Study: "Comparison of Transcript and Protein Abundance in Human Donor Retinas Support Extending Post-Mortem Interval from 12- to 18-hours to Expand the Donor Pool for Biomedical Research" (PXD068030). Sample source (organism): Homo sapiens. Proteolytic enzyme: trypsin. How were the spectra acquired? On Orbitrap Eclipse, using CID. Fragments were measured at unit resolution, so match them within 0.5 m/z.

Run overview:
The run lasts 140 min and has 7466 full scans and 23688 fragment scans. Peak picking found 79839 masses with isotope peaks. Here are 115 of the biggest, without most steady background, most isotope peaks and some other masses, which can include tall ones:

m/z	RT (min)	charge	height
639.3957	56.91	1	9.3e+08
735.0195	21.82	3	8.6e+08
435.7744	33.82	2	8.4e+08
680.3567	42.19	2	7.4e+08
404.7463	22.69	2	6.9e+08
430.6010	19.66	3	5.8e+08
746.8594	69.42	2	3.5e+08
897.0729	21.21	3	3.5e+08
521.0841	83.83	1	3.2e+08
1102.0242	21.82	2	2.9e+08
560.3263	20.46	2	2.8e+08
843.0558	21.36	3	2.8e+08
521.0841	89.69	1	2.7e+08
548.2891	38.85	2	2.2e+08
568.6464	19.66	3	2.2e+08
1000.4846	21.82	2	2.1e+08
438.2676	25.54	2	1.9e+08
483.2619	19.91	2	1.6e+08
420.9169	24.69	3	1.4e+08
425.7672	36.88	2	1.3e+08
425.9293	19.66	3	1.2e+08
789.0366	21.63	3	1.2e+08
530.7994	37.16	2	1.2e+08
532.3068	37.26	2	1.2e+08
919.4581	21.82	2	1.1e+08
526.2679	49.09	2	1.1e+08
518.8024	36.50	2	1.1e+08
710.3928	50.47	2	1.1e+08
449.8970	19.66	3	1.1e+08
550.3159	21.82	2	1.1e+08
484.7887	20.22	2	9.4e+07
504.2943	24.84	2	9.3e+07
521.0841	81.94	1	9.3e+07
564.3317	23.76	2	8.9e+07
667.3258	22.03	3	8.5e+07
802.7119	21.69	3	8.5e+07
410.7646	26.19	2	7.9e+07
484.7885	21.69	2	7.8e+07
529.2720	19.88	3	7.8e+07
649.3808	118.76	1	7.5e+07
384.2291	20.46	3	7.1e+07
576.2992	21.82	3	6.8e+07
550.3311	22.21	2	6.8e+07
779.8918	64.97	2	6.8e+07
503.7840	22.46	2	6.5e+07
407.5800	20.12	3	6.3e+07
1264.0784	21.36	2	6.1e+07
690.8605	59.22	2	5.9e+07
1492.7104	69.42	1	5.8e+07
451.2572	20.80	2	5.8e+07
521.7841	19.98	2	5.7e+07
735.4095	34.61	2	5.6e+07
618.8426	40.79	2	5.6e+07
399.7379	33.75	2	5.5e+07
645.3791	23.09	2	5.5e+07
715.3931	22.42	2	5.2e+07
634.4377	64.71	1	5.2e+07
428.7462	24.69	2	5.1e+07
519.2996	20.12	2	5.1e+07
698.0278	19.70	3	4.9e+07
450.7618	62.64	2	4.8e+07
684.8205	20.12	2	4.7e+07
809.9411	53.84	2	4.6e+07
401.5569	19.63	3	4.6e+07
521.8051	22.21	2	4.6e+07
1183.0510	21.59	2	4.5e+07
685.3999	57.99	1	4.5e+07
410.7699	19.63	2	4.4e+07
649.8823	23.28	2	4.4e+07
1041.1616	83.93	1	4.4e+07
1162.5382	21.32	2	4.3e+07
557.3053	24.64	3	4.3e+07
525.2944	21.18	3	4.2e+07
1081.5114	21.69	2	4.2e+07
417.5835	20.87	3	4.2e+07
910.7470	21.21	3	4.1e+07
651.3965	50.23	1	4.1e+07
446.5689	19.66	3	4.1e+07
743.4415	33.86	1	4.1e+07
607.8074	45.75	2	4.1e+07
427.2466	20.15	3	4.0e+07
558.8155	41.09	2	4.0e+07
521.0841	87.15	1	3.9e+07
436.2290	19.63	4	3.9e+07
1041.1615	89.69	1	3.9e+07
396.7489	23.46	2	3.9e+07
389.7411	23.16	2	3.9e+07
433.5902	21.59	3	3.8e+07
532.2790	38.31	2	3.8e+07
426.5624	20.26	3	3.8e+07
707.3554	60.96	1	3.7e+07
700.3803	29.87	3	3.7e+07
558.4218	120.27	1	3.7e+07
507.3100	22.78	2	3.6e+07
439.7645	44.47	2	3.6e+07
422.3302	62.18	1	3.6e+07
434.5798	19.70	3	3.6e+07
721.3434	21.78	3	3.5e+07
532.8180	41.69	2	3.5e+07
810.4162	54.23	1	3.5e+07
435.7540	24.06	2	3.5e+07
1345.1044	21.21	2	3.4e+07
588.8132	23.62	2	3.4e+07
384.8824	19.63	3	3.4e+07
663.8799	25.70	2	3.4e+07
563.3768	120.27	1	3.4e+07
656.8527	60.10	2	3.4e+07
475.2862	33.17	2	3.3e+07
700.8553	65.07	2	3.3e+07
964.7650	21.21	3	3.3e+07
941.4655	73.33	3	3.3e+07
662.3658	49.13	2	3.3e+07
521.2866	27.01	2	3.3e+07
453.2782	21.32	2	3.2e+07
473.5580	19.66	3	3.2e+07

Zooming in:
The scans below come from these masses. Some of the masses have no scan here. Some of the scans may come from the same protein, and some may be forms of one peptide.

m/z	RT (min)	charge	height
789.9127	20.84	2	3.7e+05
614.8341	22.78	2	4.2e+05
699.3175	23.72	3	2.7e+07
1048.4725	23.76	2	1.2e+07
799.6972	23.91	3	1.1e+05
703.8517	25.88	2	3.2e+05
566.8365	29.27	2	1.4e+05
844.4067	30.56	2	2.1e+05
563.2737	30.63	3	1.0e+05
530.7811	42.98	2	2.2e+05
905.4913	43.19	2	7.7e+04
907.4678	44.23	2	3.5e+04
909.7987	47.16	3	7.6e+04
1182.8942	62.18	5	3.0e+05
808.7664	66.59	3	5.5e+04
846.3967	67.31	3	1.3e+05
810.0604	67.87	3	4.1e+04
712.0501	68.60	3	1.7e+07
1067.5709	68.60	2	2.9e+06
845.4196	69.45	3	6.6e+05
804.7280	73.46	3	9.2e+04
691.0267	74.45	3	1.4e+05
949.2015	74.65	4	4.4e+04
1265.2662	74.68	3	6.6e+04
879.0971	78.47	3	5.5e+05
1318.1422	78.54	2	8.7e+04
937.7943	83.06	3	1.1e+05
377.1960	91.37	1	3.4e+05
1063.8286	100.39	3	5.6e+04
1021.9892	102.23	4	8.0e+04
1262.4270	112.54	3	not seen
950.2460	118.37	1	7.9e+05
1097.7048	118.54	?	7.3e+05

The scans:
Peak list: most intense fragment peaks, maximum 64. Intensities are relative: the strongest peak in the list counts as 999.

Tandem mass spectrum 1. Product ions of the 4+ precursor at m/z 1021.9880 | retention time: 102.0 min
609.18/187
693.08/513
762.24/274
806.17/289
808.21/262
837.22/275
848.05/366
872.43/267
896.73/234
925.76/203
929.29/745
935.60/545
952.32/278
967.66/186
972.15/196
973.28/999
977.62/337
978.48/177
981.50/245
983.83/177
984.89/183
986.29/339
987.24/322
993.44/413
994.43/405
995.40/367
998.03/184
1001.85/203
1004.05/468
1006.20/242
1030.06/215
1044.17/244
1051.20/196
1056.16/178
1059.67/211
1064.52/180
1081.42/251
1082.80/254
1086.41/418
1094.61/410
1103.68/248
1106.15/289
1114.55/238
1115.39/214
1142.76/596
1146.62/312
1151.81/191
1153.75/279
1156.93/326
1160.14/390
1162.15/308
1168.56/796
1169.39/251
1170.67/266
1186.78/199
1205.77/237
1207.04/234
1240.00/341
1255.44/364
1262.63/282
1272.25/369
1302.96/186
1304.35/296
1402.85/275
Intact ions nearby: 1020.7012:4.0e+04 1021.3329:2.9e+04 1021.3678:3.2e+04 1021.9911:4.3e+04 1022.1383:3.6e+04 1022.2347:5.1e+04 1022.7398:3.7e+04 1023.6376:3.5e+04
Candidate: [TMTpro]-K[TMTpro]ADYQAVDDEIEANLEEFDISEDDIDDGFR
P(correct): 90%
Source protein: Calpain-2 catalytic subunit (CAPN2, P17655)
Fragment matches: 609.18 -> y5; 693.08 -> b7^2+; 808.21 -> b9^2+; 837.22 -> y7 or y14^2+; 872.43 -> b10^2+; 929.29 -> b11^2+; 952.32 -> y8; 993.44 -> b12^2+; 1081.42 -> y9; 1086.41 -> b14^2+ or b4; 1142.76 -> b15^2+; 1168.56 -> y10; 1169.39 -> y10 isotope; 1207.04 -> b16^2+; 1402.85 -> b19^2+

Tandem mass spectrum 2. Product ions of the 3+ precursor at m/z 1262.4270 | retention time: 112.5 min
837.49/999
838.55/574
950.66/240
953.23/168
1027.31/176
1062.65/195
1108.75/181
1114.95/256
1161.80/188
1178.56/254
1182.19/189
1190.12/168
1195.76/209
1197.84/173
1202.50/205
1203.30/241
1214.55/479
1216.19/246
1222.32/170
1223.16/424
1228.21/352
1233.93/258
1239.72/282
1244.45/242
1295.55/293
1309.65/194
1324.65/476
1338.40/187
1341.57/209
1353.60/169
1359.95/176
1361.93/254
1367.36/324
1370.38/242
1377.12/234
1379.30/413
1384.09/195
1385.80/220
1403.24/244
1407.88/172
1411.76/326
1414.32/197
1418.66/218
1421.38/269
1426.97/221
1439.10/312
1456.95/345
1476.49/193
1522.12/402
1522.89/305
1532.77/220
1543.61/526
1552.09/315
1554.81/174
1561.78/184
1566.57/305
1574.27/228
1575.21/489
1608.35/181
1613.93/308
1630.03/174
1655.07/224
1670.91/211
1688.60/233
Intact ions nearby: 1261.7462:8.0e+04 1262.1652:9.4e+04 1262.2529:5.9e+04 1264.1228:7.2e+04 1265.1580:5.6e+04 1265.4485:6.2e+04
Candidate: unassigned

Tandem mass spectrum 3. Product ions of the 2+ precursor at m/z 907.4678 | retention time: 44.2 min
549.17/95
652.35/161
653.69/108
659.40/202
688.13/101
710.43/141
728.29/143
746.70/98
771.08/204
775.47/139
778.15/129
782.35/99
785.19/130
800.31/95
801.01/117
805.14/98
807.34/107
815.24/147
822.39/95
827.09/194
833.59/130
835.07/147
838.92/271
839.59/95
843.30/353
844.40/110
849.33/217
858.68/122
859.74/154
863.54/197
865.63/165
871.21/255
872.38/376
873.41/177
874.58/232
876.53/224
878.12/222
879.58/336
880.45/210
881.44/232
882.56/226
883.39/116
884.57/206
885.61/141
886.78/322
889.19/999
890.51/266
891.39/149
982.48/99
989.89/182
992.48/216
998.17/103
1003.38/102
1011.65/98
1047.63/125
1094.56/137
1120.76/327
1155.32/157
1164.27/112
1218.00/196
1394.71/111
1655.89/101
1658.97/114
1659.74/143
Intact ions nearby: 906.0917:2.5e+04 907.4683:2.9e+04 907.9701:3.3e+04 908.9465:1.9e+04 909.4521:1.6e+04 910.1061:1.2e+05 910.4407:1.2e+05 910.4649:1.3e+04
Candidate: [TMTpro]-DTEQTLYQVQER
P(correct): 90%
Source protein: Laminin subunit beta-2 (LAMB2, P55268)
Fragment matches: 659.40 -> y5; 822.39 -> y6; 879.58 -> b5; 880.45 -> b5 isotope; 992.48 -> b6; 1394.71 -> y11

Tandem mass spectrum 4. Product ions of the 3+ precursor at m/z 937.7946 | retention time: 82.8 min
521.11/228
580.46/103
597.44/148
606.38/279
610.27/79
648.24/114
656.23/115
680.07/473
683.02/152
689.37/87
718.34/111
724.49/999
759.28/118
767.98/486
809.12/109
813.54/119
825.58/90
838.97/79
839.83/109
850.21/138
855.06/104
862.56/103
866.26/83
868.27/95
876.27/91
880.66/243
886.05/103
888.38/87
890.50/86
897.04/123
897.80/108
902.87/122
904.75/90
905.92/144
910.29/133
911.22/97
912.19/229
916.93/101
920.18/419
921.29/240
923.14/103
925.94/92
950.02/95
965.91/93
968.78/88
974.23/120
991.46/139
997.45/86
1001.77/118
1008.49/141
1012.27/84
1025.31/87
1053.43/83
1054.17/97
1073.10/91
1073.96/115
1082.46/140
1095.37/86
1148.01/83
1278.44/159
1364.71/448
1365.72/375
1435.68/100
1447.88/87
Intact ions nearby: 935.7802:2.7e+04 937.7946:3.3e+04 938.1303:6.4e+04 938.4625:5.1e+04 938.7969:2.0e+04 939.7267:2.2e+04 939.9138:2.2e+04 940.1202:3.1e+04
Candidate: [TMTpro]-DHLLEESTFAPYIDDLSEEQR
P(correct): 90%
Source protein: Reticulon-1 (RTN1, Q16799)
Fragment matches: 648.24 -> y5; 683.02 -> y11^2+; 718.34 -> y12^2+; 724.49 -> b10^2+; 876.27 -> y7; 886.05 -> y15^2+; 968.78 -> b14^2+; 991.46 -> y8; 1082.46 -> b16^2+; 1364.71 -> y11; 1365.72 -> y11 isotope; 1435.68 -> y12; 1447.88 -> b10

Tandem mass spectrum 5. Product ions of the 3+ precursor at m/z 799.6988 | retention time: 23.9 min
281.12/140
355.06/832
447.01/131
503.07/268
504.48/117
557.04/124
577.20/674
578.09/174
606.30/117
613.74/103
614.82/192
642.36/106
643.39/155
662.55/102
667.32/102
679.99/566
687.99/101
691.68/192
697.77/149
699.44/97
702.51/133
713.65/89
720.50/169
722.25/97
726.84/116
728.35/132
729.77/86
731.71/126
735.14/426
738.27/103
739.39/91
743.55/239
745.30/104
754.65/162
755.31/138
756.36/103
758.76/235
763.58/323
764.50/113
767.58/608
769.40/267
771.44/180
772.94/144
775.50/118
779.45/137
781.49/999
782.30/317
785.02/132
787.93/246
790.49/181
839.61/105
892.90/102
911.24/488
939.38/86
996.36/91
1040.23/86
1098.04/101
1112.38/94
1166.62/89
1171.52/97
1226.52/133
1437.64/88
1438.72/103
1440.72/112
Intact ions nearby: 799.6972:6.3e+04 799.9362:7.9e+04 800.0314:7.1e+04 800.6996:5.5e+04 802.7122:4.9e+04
Candidate: [TMTpro]-GSR[Deamidated]GGSGGSYGGGGSGGGYGGGSGSR
P(correct): 40%
Source protein: Keratin, type I cytoskeletal 9 (KRT9, P35527) (or a close relative), a common contaminant, if the peptide is right
Fragment matches: 503.07 -> y6-NH3; 557.04 -> y14^2+; 577.20 -> y7; 578.09 -> y7 isotope; 606.30 -> b3; 613.74 -> y16^2+; 614.82 -> b11^2+; 643.39 -> b12^2+; 720.50 -> b5; 722.25 -> y8-H2O; 763.58 -> b16-H2O^2+; 767.58 -> y19^2+; 839.61 -> y21^2+; 911.24 -> y11; 939.38 -> b20^2+; 996.36 -> b22^2+; 1040.23 -> b23^2+; 1112.38 -> y14; 1171.52 -> b10; 1226.52 -> y16

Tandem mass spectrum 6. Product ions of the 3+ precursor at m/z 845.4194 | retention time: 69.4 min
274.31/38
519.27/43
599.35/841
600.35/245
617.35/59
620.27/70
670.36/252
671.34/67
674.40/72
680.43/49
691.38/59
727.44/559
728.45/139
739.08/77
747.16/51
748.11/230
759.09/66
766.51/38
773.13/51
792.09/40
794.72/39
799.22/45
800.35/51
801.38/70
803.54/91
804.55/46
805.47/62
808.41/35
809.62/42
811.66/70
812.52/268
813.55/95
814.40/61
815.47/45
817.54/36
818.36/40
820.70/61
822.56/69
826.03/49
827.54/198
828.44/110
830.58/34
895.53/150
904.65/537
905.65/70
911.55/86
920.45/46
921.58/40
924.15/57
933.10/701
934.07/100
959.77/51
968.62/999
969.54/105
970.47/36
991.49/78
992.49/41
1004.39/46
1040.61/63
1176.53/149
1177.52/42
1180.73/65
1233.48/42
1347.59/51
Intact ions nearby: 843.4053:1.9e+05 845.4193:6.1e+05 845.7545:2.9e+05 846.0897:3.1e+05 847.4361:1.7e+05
Candidate: [TMTpro]-EGEAGGDAGQGGGFEALGAPLDVR
P(correct): 99%
Source protein: Kelch repeat and BTB domain-containing protein 11 (KBTBD11, O94819)
Fragment matches: 274.31 -> y2; 599.35 -> y5; 600.35 -> y5 isotope; 620.27 -> b3; 670.36 -> y6; 671.34 -> y6 isotope; 691.38 -> b4; 727.44 -> y7; 728.45 -> y7 isotope; 748.11 -> b14^2+; 803.54 -> b15-H2O^2+; 805.47 -> b6; 812.52 -> b15^2+; 822.56 -> y8-H2O; 895.53 -> b17-H2O^2+; 904.65 -> b17^2+; 911.55 -> y9; 920.45 -> b7; 933.10 -> b18^2+; 968.62 -> b19^2+; 991.49 -> b8; 992.49 -> b8 isotope; 1040.61 -> y10; 1176.53 -> b10; 1177.52 -> b10 isotope; 1180.73 -> b23^2+; 1233.48 -> b11; 1347.59 -> b13

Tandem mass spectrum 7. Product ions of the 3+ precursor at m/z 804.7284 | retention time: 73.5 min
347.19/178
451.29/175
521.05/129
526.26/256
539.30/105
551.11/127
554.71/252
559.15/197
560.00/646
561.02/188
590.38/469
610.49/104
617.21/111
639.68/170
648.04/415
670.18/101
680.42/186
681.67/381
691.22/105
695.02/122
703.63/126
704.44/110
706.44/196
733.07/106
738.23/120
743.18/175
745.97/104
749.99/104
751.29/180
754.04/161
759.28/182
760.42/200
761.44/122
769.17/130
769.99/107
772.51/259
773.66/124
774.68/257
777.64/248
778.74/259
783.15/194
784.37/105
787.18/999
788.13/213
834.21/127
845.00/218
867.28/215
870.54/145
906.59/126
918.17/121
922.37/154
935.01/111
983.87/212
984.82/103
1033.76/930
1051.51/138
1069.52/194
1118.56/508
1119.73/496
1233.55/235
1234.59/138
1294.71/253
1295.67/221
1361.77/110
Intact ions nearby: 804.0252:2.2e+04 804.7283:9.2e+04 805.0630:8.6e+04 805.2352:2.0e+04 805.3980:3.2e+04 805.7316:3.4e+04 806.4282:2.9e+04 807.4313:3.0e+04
Candidate: [TMTpro]-DFLNQEGADPDSIEMVATR
P(correct): 90%
Source protein: Laminin subunit beta-2 (LAMB2, P55268)
Fragment matches: 347.19 -> y3; 539.30 -> a2; 560.00 -> y10^2+; 590.38 -> b8^2+; 617.21 -> y11^2+; 648.04 -> b9^2+; 680.42 -> b3; 681.67 -> y13^2+; 706.44 -> y6; 745.97 -> y14^2+; 754.04 -> b11^2+; 845.00 -> b13-H2O^2+; 867.28 -> y16^2+; 906.59 -> y8; 922.37 -> b5; 983.87 -> b15^2+; 1033.76 -> b16^2+; 1051.51 -> b6; 1118.56 -> y10; 1233.55 -> y11; 1234.59 -> y11 isotope; 1294.71 -> b9; 1295.67 -> b9 isotope; 1361.77 -> y13

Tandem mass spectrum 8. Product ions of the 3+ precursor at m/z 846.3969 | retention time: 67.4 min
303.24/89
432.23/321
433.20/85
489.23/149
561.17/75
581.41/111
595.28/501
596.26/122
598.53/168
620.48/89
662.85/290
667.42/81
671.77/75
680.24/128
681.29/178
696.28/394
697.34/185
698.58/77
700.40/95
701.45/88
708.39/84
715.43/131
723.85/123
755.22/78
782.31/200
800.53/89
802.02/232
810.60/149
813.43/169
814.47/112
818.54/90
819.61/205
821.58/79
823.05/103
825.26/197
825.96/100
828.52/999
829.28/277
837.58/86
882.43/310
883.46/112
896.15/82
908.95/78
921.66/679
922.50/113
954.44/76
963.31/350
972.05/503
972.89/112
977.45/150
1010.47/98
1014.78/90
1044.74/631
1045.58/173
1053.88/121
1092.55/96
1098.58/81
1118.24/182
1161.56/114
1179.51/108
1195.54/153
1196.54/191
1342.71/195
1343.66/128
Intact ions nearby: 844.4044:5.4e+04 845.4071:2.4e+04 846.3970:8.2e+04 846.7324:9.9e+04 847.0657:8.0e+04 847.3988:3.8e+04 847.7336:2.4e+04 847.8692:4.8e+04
Candidate: [TMTpro]-TVN[Deamidated]DLEDSYGQQWTYEQR
P(correct): 95%
Source protein: Sodium/potassium-transporting ATPase subunit alpha-3 (ATP1A3, P13637)
Fragment matches: 303.24 -> y2; 432.23 -> y3; 433.20 -> y3 isotope; 595.28 -> y4; 596.26 -> y4 isotope; 598.53 -> y9^2+; 620.48 -> b3; 662.85 -> b9-H2O^2+; 671.77 -> b9^2+; 696.28 -> y5; 697.34 -> y5 isotope; 700.40 -> b10^2+; 755.22 -> b11-H2O^2+; 819.61 -> b12-H2O^2+; 828.52 -> b12^2+; 882.43 -> y6; 883.46 -> y6 isotope; 921.66 -> b13^2+; 972.05 -> b14^2+; 977.45 -> b6; 1010.47 -> y7; 1044.74 -> b15-H2O^2+; 1092.55 -> b7; 1118.24 -> b16^2+; 1161.56 -> b8-H2O; 1179.51 -> b8; 1195.54 -> y9; 1342.71 -> b9; 1343.66 -> b9 isotope

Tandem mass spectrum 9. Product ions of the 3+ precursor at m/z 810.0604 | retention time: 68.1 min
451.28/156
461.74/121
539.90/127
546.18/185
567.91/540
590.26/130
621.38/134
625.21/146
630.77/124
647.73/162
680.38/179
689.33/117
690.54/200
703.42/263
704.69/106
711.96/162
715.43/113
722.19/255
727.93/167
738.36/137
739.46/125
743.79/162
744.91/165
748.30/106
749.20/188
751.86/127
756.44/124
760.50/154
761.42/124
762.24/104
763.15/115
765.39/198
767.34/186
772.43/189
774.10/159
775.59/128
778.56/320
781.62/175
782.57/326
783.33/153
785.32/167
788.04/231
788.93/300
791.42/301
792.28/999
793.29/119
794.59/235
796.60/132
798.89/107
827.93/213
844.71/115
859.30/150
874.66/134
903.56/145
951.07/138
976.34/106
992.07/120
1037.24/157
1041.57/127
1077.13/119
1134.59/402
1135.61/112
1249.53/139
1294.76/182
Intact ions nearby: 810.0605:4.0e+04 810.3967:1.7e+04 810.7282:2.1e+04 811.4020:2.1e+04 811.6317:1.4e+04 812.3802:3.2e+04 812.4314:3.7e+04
Against scan 7, this peptide measures about 16.00 Da heavier. The peaks in common include scan 7's b3 and b9. Shifted by that mass, divided by the ion's charge: scan 7's b15^2+ to 992.07, b16^2+ to 1041.57, y6 to 722.19, y10 to 1134.59, y10^2+ to 567.91.
Candidate: [TMTpro]-DFLNQEGADPDSIEM[Oxidation]VATR
P(correct): 90%
Source protein: Laminin subunit beta-2 (LAMB2, P55268)
Fragment matches: 567.91 -> y10^2+; 680.38 -> b3; 689.33 -> y13^2+; 722.19 -> y6; 794.59 -> b4; 992.07 -> b15^2+; 1041.57 -> b16^2+; 1077.13 -> b17^2+; 1134.59 -> y10; 1135.61 -> y10 isotope; 1249.53 -> y11; 1294.76 -> b9

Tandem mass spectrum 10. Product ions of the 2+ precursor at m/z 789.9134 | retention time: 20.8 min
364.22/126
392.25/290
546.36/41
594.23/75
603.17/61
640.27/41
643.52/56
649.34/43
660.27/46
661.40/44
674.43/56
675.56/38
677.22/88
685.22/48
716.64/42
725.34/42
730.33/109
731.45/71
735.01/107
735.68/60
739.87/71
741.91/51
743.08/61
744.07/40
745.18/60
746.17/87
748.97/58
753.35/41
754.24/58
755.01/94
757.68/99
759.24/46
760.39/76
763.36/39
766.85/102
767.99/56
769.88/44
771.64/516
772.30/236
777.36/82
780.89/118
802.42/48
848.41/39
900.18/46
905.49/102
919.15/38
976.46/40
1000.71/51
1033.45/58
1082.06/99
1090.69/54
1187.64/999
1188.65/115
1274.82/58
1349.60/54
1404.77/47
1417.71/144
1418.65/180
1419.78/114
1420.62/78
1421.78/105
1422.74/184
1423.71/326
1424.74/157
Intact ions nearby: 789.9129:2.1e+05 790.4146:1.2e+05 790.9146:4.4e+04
Candidate: [TMTpro]-SPGGAGAGATGGSTAR
P(correct): 99%
Source protein: Tripartite motif-containing protein 67 (TRIM67, Q6ZTA4)
Fragment matches: 364.22 -> a1; 392.25 -> b1; 546.36 -> b3; 603.17 -> b4; 649.34 -> y7; 674.43 -> b5; 760.39 -> y9-NH3; 777.36 -> y9; 780.89 -> precursor-H2O^2+; 802.42 -> b7; 848.41 -> y10; 905.49 -> y11; 976.46 -> y12; 1033.45 -> y13; 1090.69 -> y14; 1187.64 -> y15; 1188.65 -> y15 isotope; 1404.77 -> b15

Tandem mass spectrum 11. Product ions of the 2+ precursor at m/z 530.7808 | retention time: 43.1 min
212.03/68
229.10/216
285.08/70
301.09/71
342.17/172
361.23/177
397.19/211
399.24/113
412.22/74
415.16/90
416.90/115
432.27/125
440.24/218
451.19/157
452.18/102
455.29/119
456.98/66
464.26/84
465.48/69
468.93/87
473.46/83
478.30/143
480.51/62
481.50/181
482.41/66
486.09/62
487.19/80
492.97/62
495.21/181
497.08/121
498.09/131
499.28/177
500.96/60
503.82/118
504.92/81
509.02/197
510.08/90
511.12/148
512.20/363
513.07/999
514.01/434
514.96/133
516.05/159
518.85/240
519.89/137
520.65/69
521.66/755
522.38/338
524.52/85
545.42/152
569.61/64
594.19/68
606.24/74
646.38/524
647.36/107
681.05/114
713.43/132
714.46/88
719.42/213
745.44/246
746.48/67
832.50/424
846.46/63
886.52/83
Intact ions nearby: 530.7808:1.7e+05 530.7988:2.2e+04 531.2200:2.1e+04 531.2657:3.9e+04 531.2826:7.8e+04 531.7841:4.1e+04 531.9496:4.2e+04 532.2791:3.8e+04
Candidate: NNSVTLAWR
P(correct): 99%
Source protein: Tripartite motif-containing protein 67 (TRIM67, Q6ZTA4)
Fragment matches: 212.03 -> b2-NH3; 229.10 -> b2; 361.23 -> y2; 397.19 -> b4-H2O; 415.16 -> b4; 416.90 -> y7^2+; 432.27 -> y3; 499.28 -> b5-NH3; 521.66 -> precursor-H2O^2+; 545.42 -> y4; 646.38 -> y5; 647.36 -> y5 isotope; 745.44 -> y6; 746.48 -> y6 isotope; 832.50 -> y7; 886.52 -> b8

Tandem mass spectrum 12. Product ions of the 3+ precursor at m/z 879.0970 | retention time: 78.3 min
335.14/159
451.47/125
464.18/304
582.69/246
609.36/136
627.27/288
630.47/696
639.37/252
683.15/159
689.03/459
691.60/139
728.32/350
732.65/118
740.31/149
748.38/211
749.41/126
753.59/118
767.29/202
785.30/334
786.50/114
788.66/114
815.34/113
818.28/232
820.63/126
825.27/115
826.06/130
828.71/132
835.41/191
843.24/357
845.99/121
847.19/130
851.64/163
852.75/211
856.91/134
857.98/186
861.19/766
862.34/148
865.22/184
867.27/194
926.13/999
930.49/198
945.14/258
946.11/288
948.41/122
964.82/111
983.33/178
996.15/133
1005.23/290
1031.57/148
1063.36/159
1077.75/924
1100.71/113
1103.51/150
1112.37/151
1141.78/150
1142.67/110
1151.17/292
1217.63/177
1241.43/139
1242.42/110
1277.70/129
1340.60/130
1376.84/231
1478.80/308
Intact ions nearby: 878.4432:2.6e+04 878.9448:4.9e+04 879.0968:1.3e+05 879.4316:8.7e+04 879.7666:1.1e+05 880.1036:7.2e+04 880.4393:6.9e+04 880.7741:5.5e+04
Candidate: [TMTpro]-AASTISIDTLVEEDTGTYEC[Carbamidomethyl]R
P(correct): 99%
Source protein: Basigin (BSG, P35613)
Fragment matches: 335.14 -> y2; 464.18 -> y3; 627.27 -> y4; 630.47 -> y10^2+; 639.37 -> b10^2+; 689.03 -> b11^2+; 728.32 -> y5; 748.38 -> b5; 749.41 -> b5 isotope; 753.59 -> b12^2+; 767.29 -> y6-H2O; 785.30 -> y6; 786.50 -> y6 isotope; 818.28 -> b13^2+; 835.41 -> b6 or y14-H2O^2+; 926.13 -> b15^2+; 930.49 -> b7-H2O; 983.33 -> y8-H2O; 996.15 -> b17-H2O^2+; 1005.23 -> b17^2+; 1077.75 -> b18-H2O^2+; 1112.37 -> y9-H2O; 1151.17 -> b19^2+; 1241.43 -> y10-H2O; 1242.42 -> y10-H2O isotope; 1277.70 -> b10; 1376.84 -> b11

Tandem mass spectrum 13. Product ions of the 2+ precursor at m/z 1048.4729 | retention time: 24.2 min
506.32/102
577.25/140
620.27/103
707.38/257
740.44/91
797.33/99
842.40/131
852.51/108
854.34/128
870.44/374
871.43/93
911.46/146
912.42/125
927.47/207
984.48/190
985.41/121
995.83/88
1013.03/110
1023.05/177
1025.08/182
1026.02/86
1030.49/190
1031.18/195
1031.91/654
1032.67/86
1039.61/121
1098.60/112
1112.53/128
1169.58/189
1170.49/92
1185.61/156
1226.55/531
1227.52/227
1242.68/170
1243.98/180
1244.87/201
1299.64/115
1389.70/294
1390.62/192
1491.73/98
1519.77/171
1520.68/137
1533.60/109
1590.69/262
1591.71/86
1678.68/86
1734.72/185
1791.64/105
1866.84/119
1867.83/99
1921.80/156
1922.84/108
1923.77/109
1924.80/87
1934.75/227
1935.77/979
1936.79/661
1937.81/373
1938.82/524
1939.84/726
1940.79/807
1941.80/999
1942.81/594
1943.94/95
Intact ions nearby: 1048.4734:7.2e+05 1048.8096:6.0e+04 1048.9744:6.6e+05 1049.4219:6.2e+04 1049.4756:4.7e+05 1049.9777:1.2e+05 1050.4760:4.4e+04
Candidate: [TMTpro]-GGSGGSYGGGGSGGGYGGGSGSR
P(correct): 99%
Source protein: Keratin, type I cytoskeletal 9 (KRT9, P35527) (or a close relative), a common contaminant
Fragment matches: 506.32 -> b3; 577.25 -> y7; 620.27 -> b5; 707.38 -> b6; 740.44 -> y8; 797.33 -> y9; 842.40 -> a7; 852.51 -> b7-H2O; 854.34 -> y10; 870.44 -> b7; 871.43 -> b7 isotope; 911.46 -> y11; 927.47 -> b8; 984.48 -> b9; 985.41 -> b9 isotope; 1039.61 -> precursor-H2O^2+; 1098.60 -> b11; 1112.53 -> y14; 1169.58 -> y15; 1170.49 -> y15 isotope; 1185.61 -> b12; 1226.55 -> y16; 1227.52 -> y16 isotope; 1242.68 -> b13; 1299.64 -> b14; 1389.70 -> y17; 1390.62 -> y17 isotope; 1491.73 -> a16; 1519.77 -> b16; 1520.68 -> b16 isotope; 1533.60 -> y19; 1590.69 -> y20; 1591.71 -> y20 isotope; 1734.72 -> y22; 1921.80 -> b22; 1922.84 -> b22 isotope

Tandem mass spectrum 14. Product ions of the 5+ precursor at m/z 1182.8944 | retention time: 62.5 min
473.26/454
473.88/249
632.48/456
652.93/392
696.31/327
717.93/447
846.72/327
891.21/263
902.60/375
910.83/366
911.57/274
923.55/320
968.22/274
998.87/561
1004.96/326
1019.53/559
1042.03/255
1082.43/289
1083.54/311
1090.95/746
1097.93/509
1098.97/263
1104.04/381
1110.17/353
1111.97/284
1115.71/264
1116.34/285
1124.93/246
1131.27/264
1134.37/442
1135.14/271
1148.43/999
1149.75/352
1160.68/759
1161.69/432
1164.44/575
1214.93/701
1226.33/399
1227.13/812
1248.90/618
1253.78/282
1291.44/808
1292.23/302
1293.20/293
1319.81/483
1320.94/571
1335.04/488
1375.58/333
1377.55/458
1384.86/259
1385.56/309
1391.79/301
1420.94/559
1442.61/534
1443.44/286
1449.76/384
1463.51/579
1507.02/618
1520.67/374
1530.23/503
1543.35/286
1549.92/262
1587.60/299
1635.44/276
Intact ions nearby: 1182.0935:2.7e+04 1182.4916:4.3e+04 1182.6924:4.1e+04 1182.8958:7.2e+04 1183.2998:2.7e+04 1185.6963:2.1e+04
Candidate: [TMTpro]-FNSYYALMLVIC[Carbamidomethyl]ILLLDAILILFSYILILK[TMTpro]SVLAVASQEERHK[TMTpro] as its M+1 isotope
P(correct): 20%
Next best: [TMTpro]-FK[TMTpro]EK[TMTpro]K[TMTpro]PQVVQALQEAIDAIFLTTTLQNISEDVLAVMDNK[TMTpro] as its M+1 isotope, 5%
The evidence is split between these peptides.
Fragment matches, assuming the first: 1227.13 -> y27^3+; 1520.67 -> y21^2+

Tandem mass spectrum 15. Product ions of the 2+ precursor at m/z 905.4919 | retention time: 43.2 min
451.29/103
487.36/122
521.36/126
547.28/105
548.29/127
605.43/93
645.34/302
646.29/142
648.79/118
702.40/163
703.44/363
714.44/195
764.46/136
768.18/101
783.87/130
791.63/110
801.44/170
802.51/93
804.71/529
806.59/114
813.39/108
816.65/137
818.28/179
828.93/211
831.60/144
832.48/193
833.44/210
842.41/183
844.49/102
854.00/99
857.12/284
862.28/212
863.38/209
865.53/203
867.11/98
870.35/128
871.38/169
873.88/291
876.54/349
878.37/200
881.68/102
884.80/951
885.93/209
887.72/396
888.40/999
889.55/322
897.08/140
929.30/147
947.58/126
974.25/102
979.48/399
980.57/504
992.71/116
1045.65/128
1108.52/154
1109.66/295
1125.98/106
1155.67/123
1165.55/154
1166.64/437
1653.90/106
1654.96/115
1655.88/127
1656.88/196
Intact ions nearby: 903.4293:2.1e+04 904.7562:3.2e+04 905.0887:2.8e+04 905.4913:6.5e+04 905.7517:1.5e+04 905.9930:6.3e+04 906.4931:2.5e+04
Candidate: [TMTpro]-SEETLDEGPPK[TMTpro]
P(correct): 80%
Source protein: Peptidyl-prolyl cis-trans isomerase FKBP3 (FKBP3, Q00688), if the peptide is right
Fragment matches: 451.29 -> y1; 521.36 -> b2; 548.29 -> y2; 645.34 -> y3; 646.29 -> y3 isotope; 702.40 -> y4; 813.39 -> y5-H2O; 831.60 -> y5; 979.48 -> b6; 1108.52 -> b7; 1165.55 -> b8

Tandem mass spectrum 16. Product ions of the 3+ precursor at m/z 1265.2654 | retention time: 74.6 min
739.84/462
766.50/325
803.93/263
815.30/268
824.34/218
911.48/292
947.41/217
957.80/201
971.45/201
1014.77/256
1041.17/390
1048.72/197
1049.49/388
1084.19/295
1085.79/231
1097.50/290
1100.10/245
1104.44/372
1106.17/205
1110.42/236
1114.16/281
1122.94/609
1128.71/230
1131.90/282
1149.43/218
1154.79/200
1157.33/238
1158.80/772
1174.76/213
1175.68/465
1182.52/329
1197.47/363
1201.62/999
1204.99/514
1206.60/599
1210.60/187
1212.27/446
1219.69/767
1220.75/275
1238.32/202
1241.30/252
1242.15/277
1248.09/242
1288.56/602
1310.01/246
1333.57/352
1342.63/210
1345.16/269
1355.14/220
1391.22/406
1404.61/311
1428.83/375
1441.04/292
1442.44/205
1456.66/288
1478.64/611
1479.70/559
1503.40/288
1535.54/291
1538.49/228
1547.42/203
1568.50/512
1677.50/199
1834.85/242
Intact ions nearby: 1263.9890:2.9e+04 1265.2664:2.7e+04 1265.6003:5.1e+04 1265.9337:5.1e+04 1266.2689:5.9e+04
Candidate: [TMTpro]-SEGSTPADGLPGEAAEDDLAGAPALSQASSGTC[Carbamidomethyl]FPR
P(correct): 90%
Source protein: SURP and G-patch domain-containing protein 2 (SUGP2, Q8IX01)
Fragment matches: 739.84 -> y14^2+; 766.50 -> b5; 803.93 -> y16^2+; 824.34 -> y7; 911.48 -> y8; 1049.49 -> b8; 1085.79 -> b20-H2O^2+; 1110.42 -> y10; 1114.16 -> b21-H2O^2+; 1122.94 -> b21^2+; 1158.80 -> b22^2+; 1197.47 -> y11; 1201.62 -> b10-H2O; 1219.69 -> b10; 1220.75 -> b10 isotope; 1288.56 -> y26^2+; 1333.57 -> b26-H2O^2+; 1342.63 -> b26^2+; 1442.44 -> b28^2+; 1478.64 -> y14; 1479.70 -> y14 isotope

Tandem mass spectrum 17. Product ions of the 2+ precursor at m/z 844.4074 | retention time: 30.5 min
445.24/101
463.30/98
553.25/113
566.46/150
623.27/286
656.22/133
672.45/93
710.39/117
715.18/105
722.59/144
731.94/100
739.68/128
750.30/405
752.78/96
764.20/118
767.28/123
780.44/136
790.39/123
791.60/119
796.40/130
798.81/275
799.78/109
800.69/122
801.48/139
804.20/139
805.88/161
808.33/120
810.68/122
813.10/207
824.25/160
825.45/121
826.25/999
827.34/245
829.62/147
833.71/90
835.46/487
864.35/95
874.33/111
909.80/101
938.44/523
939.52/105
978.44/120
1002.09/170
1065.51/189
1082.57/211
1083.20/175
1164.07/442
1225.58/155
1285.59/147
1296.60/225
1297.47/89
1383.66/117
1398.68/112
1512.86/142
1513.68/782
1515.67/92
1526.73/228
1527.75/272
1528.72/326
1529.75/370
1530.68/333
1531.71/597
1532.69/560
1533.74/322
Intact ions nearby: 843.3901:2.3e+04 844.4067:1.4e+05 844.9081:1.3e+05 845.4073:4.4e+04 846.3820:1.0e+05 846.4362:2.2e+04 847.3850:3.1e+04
Candidate: [TMTpro]-SAC[Carbamidomethyl]SNNPSYIDR
P(correct): 99%
Source protein: Transformation/transcription domain-associated protein (TRRAP, Q9Y4A5)
Fragment matches: 445.24 -> b2-H2O; 463.30 -> b2; 623.27 -> b3; 710.39 -> b4; 750.30 -> y6; 796.40 -> a5; 824.25 -> b5; 835.46 -> precursor-H2O^2+; 864.35 -> y7; 938.44 -> b6; 939.52 -> b6 isotope; 978.44 -> y8; 1065.51 -> y9; 1225.58 -> y10; 1285.59 -> b9; 1296.60 -> y11; 1297.47 -> y11 isotope; 1398.68 -> b10; 1513.68 -> b11

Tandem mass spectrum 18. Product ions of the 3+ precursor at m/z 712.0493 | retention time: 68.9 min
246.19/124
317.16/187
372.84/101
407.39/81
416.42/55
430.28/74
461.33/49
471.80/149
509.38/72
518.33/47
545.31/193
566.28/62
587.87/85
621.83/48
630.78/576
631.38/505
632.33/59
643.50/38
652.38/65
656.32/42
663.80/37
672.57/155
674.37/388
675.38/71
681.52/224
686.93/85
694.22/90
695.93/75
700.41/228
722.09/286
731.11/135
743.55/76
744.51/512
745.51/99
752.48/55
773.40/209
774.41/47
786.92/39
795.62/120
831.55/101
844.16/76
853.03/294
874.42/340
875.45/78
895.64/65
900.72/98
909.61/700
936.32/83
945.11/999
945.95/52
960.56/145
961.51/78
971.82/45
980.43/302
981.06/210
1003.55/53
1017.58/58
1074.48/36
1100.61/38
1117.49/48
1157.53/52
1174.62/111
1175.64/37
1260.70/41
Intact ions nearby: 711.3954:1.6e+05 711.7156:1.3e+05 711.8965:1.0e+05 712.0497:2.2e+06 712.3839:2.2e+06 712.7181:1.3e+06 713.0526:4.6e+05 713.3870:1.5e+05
Candidate: [TMTpro]-GVGIISEGNETVEDIAAR
P(correct): 99%
Source protein: Sodium/potassium-transporting ATPase subunit alpha-3 (ATP1A3, P13637) (or a close relative)
Fragment matches: 246.19 -> y2; 317.16 -> y3; 372.84 -> b5^2+; 430.28 -> y4; 461.33 -> b2; 518.33 -> b3; 545.31 -> y5; 566.28 -> b9^2+; 587.87 -> y11^2+; 621.83 -> b10-H2O^2+; 630.78 -> b10^2+; 631.38 -> b4; 632.33 -> b4 isotope; 652.38 -> y12^2+; 656.32 -> y6-H2O; 672.57 -> b11-H2O^2+; 674.37 -> y6; 675.38 -> y6 isotope; 681.52 -> b11^2+; 686.93 -> y13-H2O^2+; 695.93 -> y13^2+; 722.09 -> b12-H2O^2+; 731.11 -> b12^2+; 744.51 -> b5; 745.51 -> b5 isotope; 752.48 -> y14^2+; 773.40 -> y7; 774.41 -> y7 isotope; 795.62 -> b13^2+; 831.55 -> b6; 853.03 -> b14^2+; 874.42 -> y8; 875.45 -> y8 isotope; 900.72 -> b15-H2O^2+; 909.61 -> b15^2+; 945.11 -> b16^2+; 960.56 -> b7; 961.51 -> b7 isotope; 980.43 -> b17^2+; 1003.55 -> y9; 1017.58 -> b8; 1117.49 -> y10; 1157.53 -> y11-NH3; 1174.62 -> y11; 1175.64 -> y11 isotope; 1260.70 -> b10

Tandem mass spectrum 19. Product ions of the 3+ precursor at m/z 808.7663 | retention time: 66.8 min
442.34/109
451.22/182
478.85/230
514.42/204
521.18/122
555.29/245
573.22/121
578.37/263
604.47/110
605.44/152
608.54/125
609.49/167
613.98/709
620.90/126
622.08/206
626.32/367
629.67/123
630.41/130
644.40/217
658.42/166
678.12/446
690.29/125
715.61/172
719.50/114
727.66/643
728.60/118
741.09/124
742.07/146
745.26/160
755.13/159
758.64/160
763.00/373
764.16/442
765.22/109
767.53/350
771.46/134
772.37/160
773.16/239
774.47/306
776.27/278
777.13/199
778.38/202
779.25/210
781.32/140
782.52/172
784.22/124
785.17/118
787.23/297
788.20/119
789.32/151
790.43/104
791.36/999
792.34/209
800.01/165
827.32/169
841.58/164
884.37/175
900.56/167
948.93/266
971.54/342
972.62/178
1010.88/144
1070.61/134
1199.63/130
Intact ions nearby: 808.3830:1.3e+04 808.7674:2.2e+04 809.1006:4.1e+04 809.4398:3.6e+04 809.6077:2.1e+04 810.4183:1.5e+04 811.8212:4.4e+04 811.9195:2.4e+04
Candidate: [TMTpro]-QEQHEAQAQVAELELQLR
P(correct): 99%
Source protein: Nuclear mitotic apparatus protein 1 (NUMA1, Q14980)
Fragment matches: 478.85 -> b5^2+; 514.42 -> b6^2+; 578.37 -> b7^2+; 613.98 -> b8^2+; 658.42 -> y5; 678.12 -> b9^2+; 690.29 -> b3; 727.66 -> b10^2+; 763.00 -> b11^2+; 771.46 -> y6; 827.32 -> b4 or b12^2+; 900.56 -> y7; 971.54 -> y8; 972.62 -> y8 isotope; 1070.61 -> y9

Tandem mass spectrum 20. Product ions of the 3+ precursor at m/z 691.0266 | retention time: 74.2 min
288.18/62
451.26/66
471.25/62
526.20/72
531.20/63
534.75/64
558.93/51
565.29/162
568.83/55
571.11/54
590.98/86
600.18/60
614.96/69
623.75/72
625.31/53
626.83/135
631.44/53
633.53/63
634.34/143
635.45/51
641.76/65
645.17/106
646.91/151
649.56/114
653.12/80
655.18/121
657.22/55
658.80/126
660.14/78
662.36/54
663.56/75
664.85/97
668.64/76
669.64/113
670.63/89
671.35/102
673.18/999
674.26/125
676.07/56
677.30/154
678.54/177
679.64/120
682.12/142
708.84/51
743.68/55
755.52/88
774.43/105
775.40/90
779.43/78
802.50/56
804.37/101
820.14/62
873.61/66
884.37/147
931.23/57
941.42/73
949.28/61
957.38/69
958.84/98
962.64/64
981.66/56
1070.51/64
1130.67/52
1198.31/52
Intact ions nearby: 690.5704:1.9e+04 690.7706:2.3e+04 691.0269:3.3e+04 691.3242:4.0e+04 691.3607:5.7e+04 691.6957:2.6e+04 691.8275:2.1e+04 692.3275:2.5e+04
Candidate: [TMTpro]-LLNEVQEHLEEEER
P(correct): 99%
Source protein: Clusterin-like protein 1 (CLUL1, Q15846)
Fragment matches: 471.25 -> y7^2+; 531.20 -> b2; 590.98 -> y9-H2O^2+; 634.34 -> b8^2+; 645.17 -> b3; 649.56 -> y10^2+; 673.18 -> y5-H2O; 674.26 -> y5-H2O isotope; 682.12 -> b9-H2O^2+; 755.52 -> b10^2+; 774.43 -> b4; 804.37 -> y6; 820.14 -> b11^2+; 873.61 -> b5; 884.37 -> b12^2+; 941.42 -> y7; 1070.51 -> y8; 1130.67 -> b7

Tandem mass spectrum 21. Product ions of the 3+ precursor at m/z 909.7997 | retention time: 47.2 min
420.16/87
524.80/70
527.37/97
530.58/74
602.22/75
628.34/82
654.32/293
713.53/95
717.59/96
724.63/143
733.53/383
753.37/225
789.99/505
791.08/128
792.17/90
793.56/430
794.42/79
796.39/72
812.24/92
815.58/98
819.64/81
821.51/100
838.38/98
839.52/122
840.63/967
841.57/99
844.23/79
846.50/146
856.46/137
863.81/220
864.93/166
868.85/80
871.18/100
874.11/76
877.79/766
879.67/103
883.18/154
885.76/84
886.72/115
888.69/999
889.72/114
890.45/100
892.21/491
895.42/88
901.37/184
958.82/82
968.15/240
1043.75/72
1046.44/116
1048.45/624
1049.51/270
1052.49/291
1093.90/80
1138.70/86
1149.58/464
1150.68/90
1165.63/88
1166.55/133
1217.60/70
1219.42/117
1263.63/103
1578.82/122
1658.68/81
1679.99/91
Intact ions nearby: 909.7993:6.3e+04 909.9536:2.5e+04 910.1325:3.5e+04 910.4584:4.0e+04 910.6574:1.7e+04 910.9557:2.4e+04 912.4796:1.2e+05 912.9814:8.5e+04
Candidate: [TMTpro]-GLRC[Carbamidomethyl]DGNADDIWTASQNPK[TMTpro] as its M+1 isotope
P(correct): 55%
Source protein: Mediator of RNA polymerase II transcription subunit 12-like protein (MED12L, Q86YW9), if the peptide is right
Fragment matches: 789.99 -> y11^2+; 839.52 -> b12^2+; 1048.45 -> y16^2+; 1138.70 -> b18^2+; 1217.60 -> y8-H2O; 1263.63 -> b9; 1578.82 -> y11

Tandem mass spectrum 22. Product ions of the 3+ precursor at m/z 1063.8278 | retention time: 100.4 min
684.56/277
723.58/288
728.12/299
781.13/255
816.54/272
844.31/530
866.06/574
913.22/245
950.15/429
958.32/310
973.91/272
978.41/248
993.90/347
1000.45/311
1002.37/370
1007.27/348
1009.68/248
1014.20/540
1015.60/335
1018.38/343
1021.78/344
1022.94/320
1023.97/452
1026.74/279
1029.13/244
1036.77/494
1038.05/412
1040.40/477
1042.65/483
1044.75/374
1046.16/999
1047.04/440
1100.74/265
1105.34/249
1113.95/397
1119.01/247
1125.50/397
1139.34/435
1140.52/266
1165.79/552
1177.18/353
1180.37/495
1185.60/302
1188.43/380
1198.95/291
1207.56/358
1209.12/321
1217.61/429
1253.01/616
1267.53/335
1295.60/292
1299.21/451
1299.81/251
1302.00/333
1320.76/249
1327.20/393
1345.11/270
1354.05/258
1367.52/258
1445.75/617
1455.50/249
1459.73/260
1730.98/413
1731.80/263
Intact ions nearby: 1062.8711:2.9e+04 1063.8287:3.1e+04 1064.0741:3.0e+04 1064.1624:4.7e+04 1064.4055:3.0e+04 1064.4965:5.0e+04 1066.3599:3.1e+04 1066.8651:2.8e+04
Candidate: [TMTpro]-MYENFVEEVDAVDN[Deamidated]GISQWAEGEPR
P(correct): 80%
Source protein: MYG1 exonuclease (MYG1, Q9HB07), if the peptide is right
Fragment matches: 723.58 -> b9^2+; 781.13 -> b10^2+; 816.54 -> b11^2+; 844.31 -> y7; 866.06 -> b12^2+; 1009.68 -> b15^2+; 1100.74 -> b17-H2O^2+ or y20^2+; 1217.61 -> b7; 1302.00 -> b20^2+; 1445.75 -> b9; 1459.73 -> y13 or b23^2+; 1730.98 -> b12; 1731.80 -> b12 isotope

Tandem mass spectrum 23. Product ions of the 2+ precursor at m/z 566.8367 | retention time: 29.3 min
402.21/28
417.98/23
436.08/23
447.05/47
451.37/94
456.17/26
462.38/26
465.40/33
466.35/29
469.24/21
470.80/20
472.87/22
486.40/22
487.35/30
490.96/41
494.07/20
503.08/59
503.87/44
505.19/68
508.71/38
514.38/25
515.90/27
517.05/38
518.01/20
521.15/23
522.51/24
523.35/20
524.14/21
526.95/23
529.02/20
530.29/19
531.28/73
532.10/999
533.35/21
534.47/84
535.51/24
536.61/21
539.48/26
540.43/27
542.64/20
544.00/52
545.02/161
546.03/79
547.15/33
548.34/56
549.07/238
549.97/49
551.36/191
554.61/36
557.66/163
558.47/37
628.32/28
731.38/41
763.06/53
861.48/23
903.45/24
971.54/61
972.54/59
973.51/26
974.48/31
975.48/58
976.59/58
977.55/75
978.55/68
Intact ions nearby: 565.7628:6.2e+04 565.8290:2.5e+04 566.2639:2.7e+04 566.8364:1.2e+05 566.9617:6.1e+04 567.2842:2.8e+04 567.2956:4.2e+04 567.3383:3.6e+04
Candidate: [TMTpro]-TVPEQVR
P(correct): 85%
Source protein: Intraflagellar transport protein 140 homolog (IFT140, Q96RY7)
Fragment matches: 402.21 -> y3; 487.35 -> b2-H2O; 531.28 -> y4; 557.66 -> precursor-H2O^2+; 628.32 -> y5; 731.38 -> b4

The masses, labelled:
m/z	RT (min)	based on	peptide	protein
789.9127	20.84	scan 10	[TMTpro]-SPGGAGAGATGGSTAR	TRIM67
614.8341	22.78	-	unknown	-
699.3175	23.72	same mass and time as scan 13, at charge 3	[TMTpro]-GGSGGSYGGGGSGGGYGGGSGSR	KRT9 (or a close relative), a contaminant
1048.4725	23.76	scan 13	[TMTpro]-GGSGGSYGGGGSGGGYGGGSGSR	KRT9 (or a close relative), a contaminant
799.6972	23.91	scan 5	[TMTpro]-GSR[Deamidated]GGSGGSYGGGGSGGGYGGGSGSR (only a guess)	KRT9 (or a close relative), a contaminant, if the peptide is right
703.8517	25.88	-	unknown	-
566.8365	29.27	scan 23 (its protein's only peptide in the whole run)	[TMTpro]-TVPEQVR	IFT140 (rests on one peptide)
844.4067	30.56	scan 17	[TMTpro]-SAC[Carbamidomethyl]SNNPSYIDR	TRRAP
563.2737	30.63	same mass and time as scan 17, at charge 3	[TMTpro]-SAC[Carbamidomethyl]SNNPSYIDR	TRRAP
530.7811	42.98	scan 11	NNSVTLAWR	TRIM67
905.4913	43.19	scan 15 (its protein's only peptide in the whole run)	[TMTpro]-SEETLDEGPPK[TMTpro] (uncertain)	FKBP3, if the peptide is right (rests on one peptide)
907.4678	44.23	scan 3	[TMTpro]-DTEQTLYQVQER	LAMB2
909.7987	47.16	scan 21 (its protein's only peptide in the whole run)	[TMTpro]-GLRC[Carbamidomethyl]DGNADDIWTASQNPK[TMTpro] as its M+1 isotope (uncertain)	MED12L, if the peptide is right (rests on one peptide)
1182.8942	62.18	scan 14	[TMTpro]-FNSYYALMLVIC[Carbamidomethyl]ILLLDAILILFSYILILK[TMTpro]SVLAVASQEERHK[TMTpro] as its M+1 isotope (only a guess)	-
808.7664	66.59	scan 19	[TMTpro]-QEQHEAQAQVAELELQLR	NUMA1
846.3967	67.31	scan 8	[TMTpro]-TVN[Deamidated]DLEDSYGQQWTYEQR	ATP1A3
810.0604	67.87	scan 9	[TMTpro]-DFLNQEGADPDSIEM[Oxidation]VATR	LAMB2
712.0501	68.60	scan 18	[TMTpro]-GVGIISEGNETVEDIAAR	ATP1A3 (or a close relative)
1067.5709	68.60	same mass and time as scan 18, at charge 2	[TMTpro]-GVGIISEGNETVEDIAAR	ATP1A3 (or a close relative)
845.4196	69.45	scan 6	[TMTpro]-EGEAGGDAGQGGGFEALGAPLDVR	KBTBD11
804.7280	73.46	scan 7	[TMTpro]-DFLNQEGADPDSIEMVATR	LAMB2
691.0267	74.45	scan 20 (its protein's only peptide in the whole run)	[TMTpro]-LLNEVQEHLEEEER	CLUL1 (rests on one peptide)
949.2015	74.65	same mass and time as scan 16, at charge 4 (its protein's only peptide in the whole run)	[TMTpro]-SEGSTPADGLPGEAAEDDLAGAPALSQASSGTC[Carbamidomethyl]FPR	SUGP2 (rests on one peptide)
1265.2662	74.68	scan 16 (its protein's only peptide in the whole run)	[TMTpro]-SEGSTPADGLPGEAAEDDLAGAPALSQASSGTC[Carbamidomethyl]FPR	SUGP2 (rests on one peptide)
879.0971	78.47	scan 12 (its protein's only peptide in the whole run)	[TMTpro]-AASTISIDTLVEEDTGTYEC[Carbamidomethyl]R	BSG (rests on one peptide)
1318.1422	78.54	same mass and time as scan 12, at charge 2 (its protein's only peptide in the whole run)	[TMTpro]-AASTISIDTLVEEDTGTYEC[Carbamidomethyl]R	BSG (rests on one peptide)
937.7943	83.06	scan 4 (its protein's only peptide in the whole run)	[TMTpro]-DHLLEESTFAPYIDDLSEEQR	RTN1 (rests on one peptide)
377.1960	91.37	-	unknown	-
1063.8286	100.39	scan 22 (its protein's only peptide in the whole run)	[TMTpro]-MYENFVEEVDAVDN[Deamidated]GISQWAEGEPR (uncertain)	MYG1, if the peptide is right (rests on one peptide)
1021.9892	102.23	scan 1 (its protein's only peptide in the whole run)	[TMTpro]-K[TMTpro]ADYQAVDDEIEANLEEFDISEDDIDDGFR	CAPN2 (rests on one peptide)
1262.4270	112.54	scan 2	unknown	-
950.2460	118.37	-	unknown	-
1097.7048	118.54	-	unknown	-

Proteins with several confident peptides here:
- Scans 3, 7 and 9: 2 peptides of Laminin subunit beta-2 (LAMB2, P55268). These scans cover residues 1521-1539 and 1634-1645 of its 1798 residues.
- Scans 8 and 18: 2 peptides of Sodium/potassium-transporting ATPase subunit alpha-3 (ATP1A3, P13637). These scans cover residues 620-637 and 884-901 of its 1013 residues. 1 of the peptides could also come from a close relative.
- Scans 10 and 11: 2 peptides of Tripartite motif-containing protein 67 (TRIM67, Q6ZTA4). These scans cover residues 283-298 and 527-535 of its 783 residues.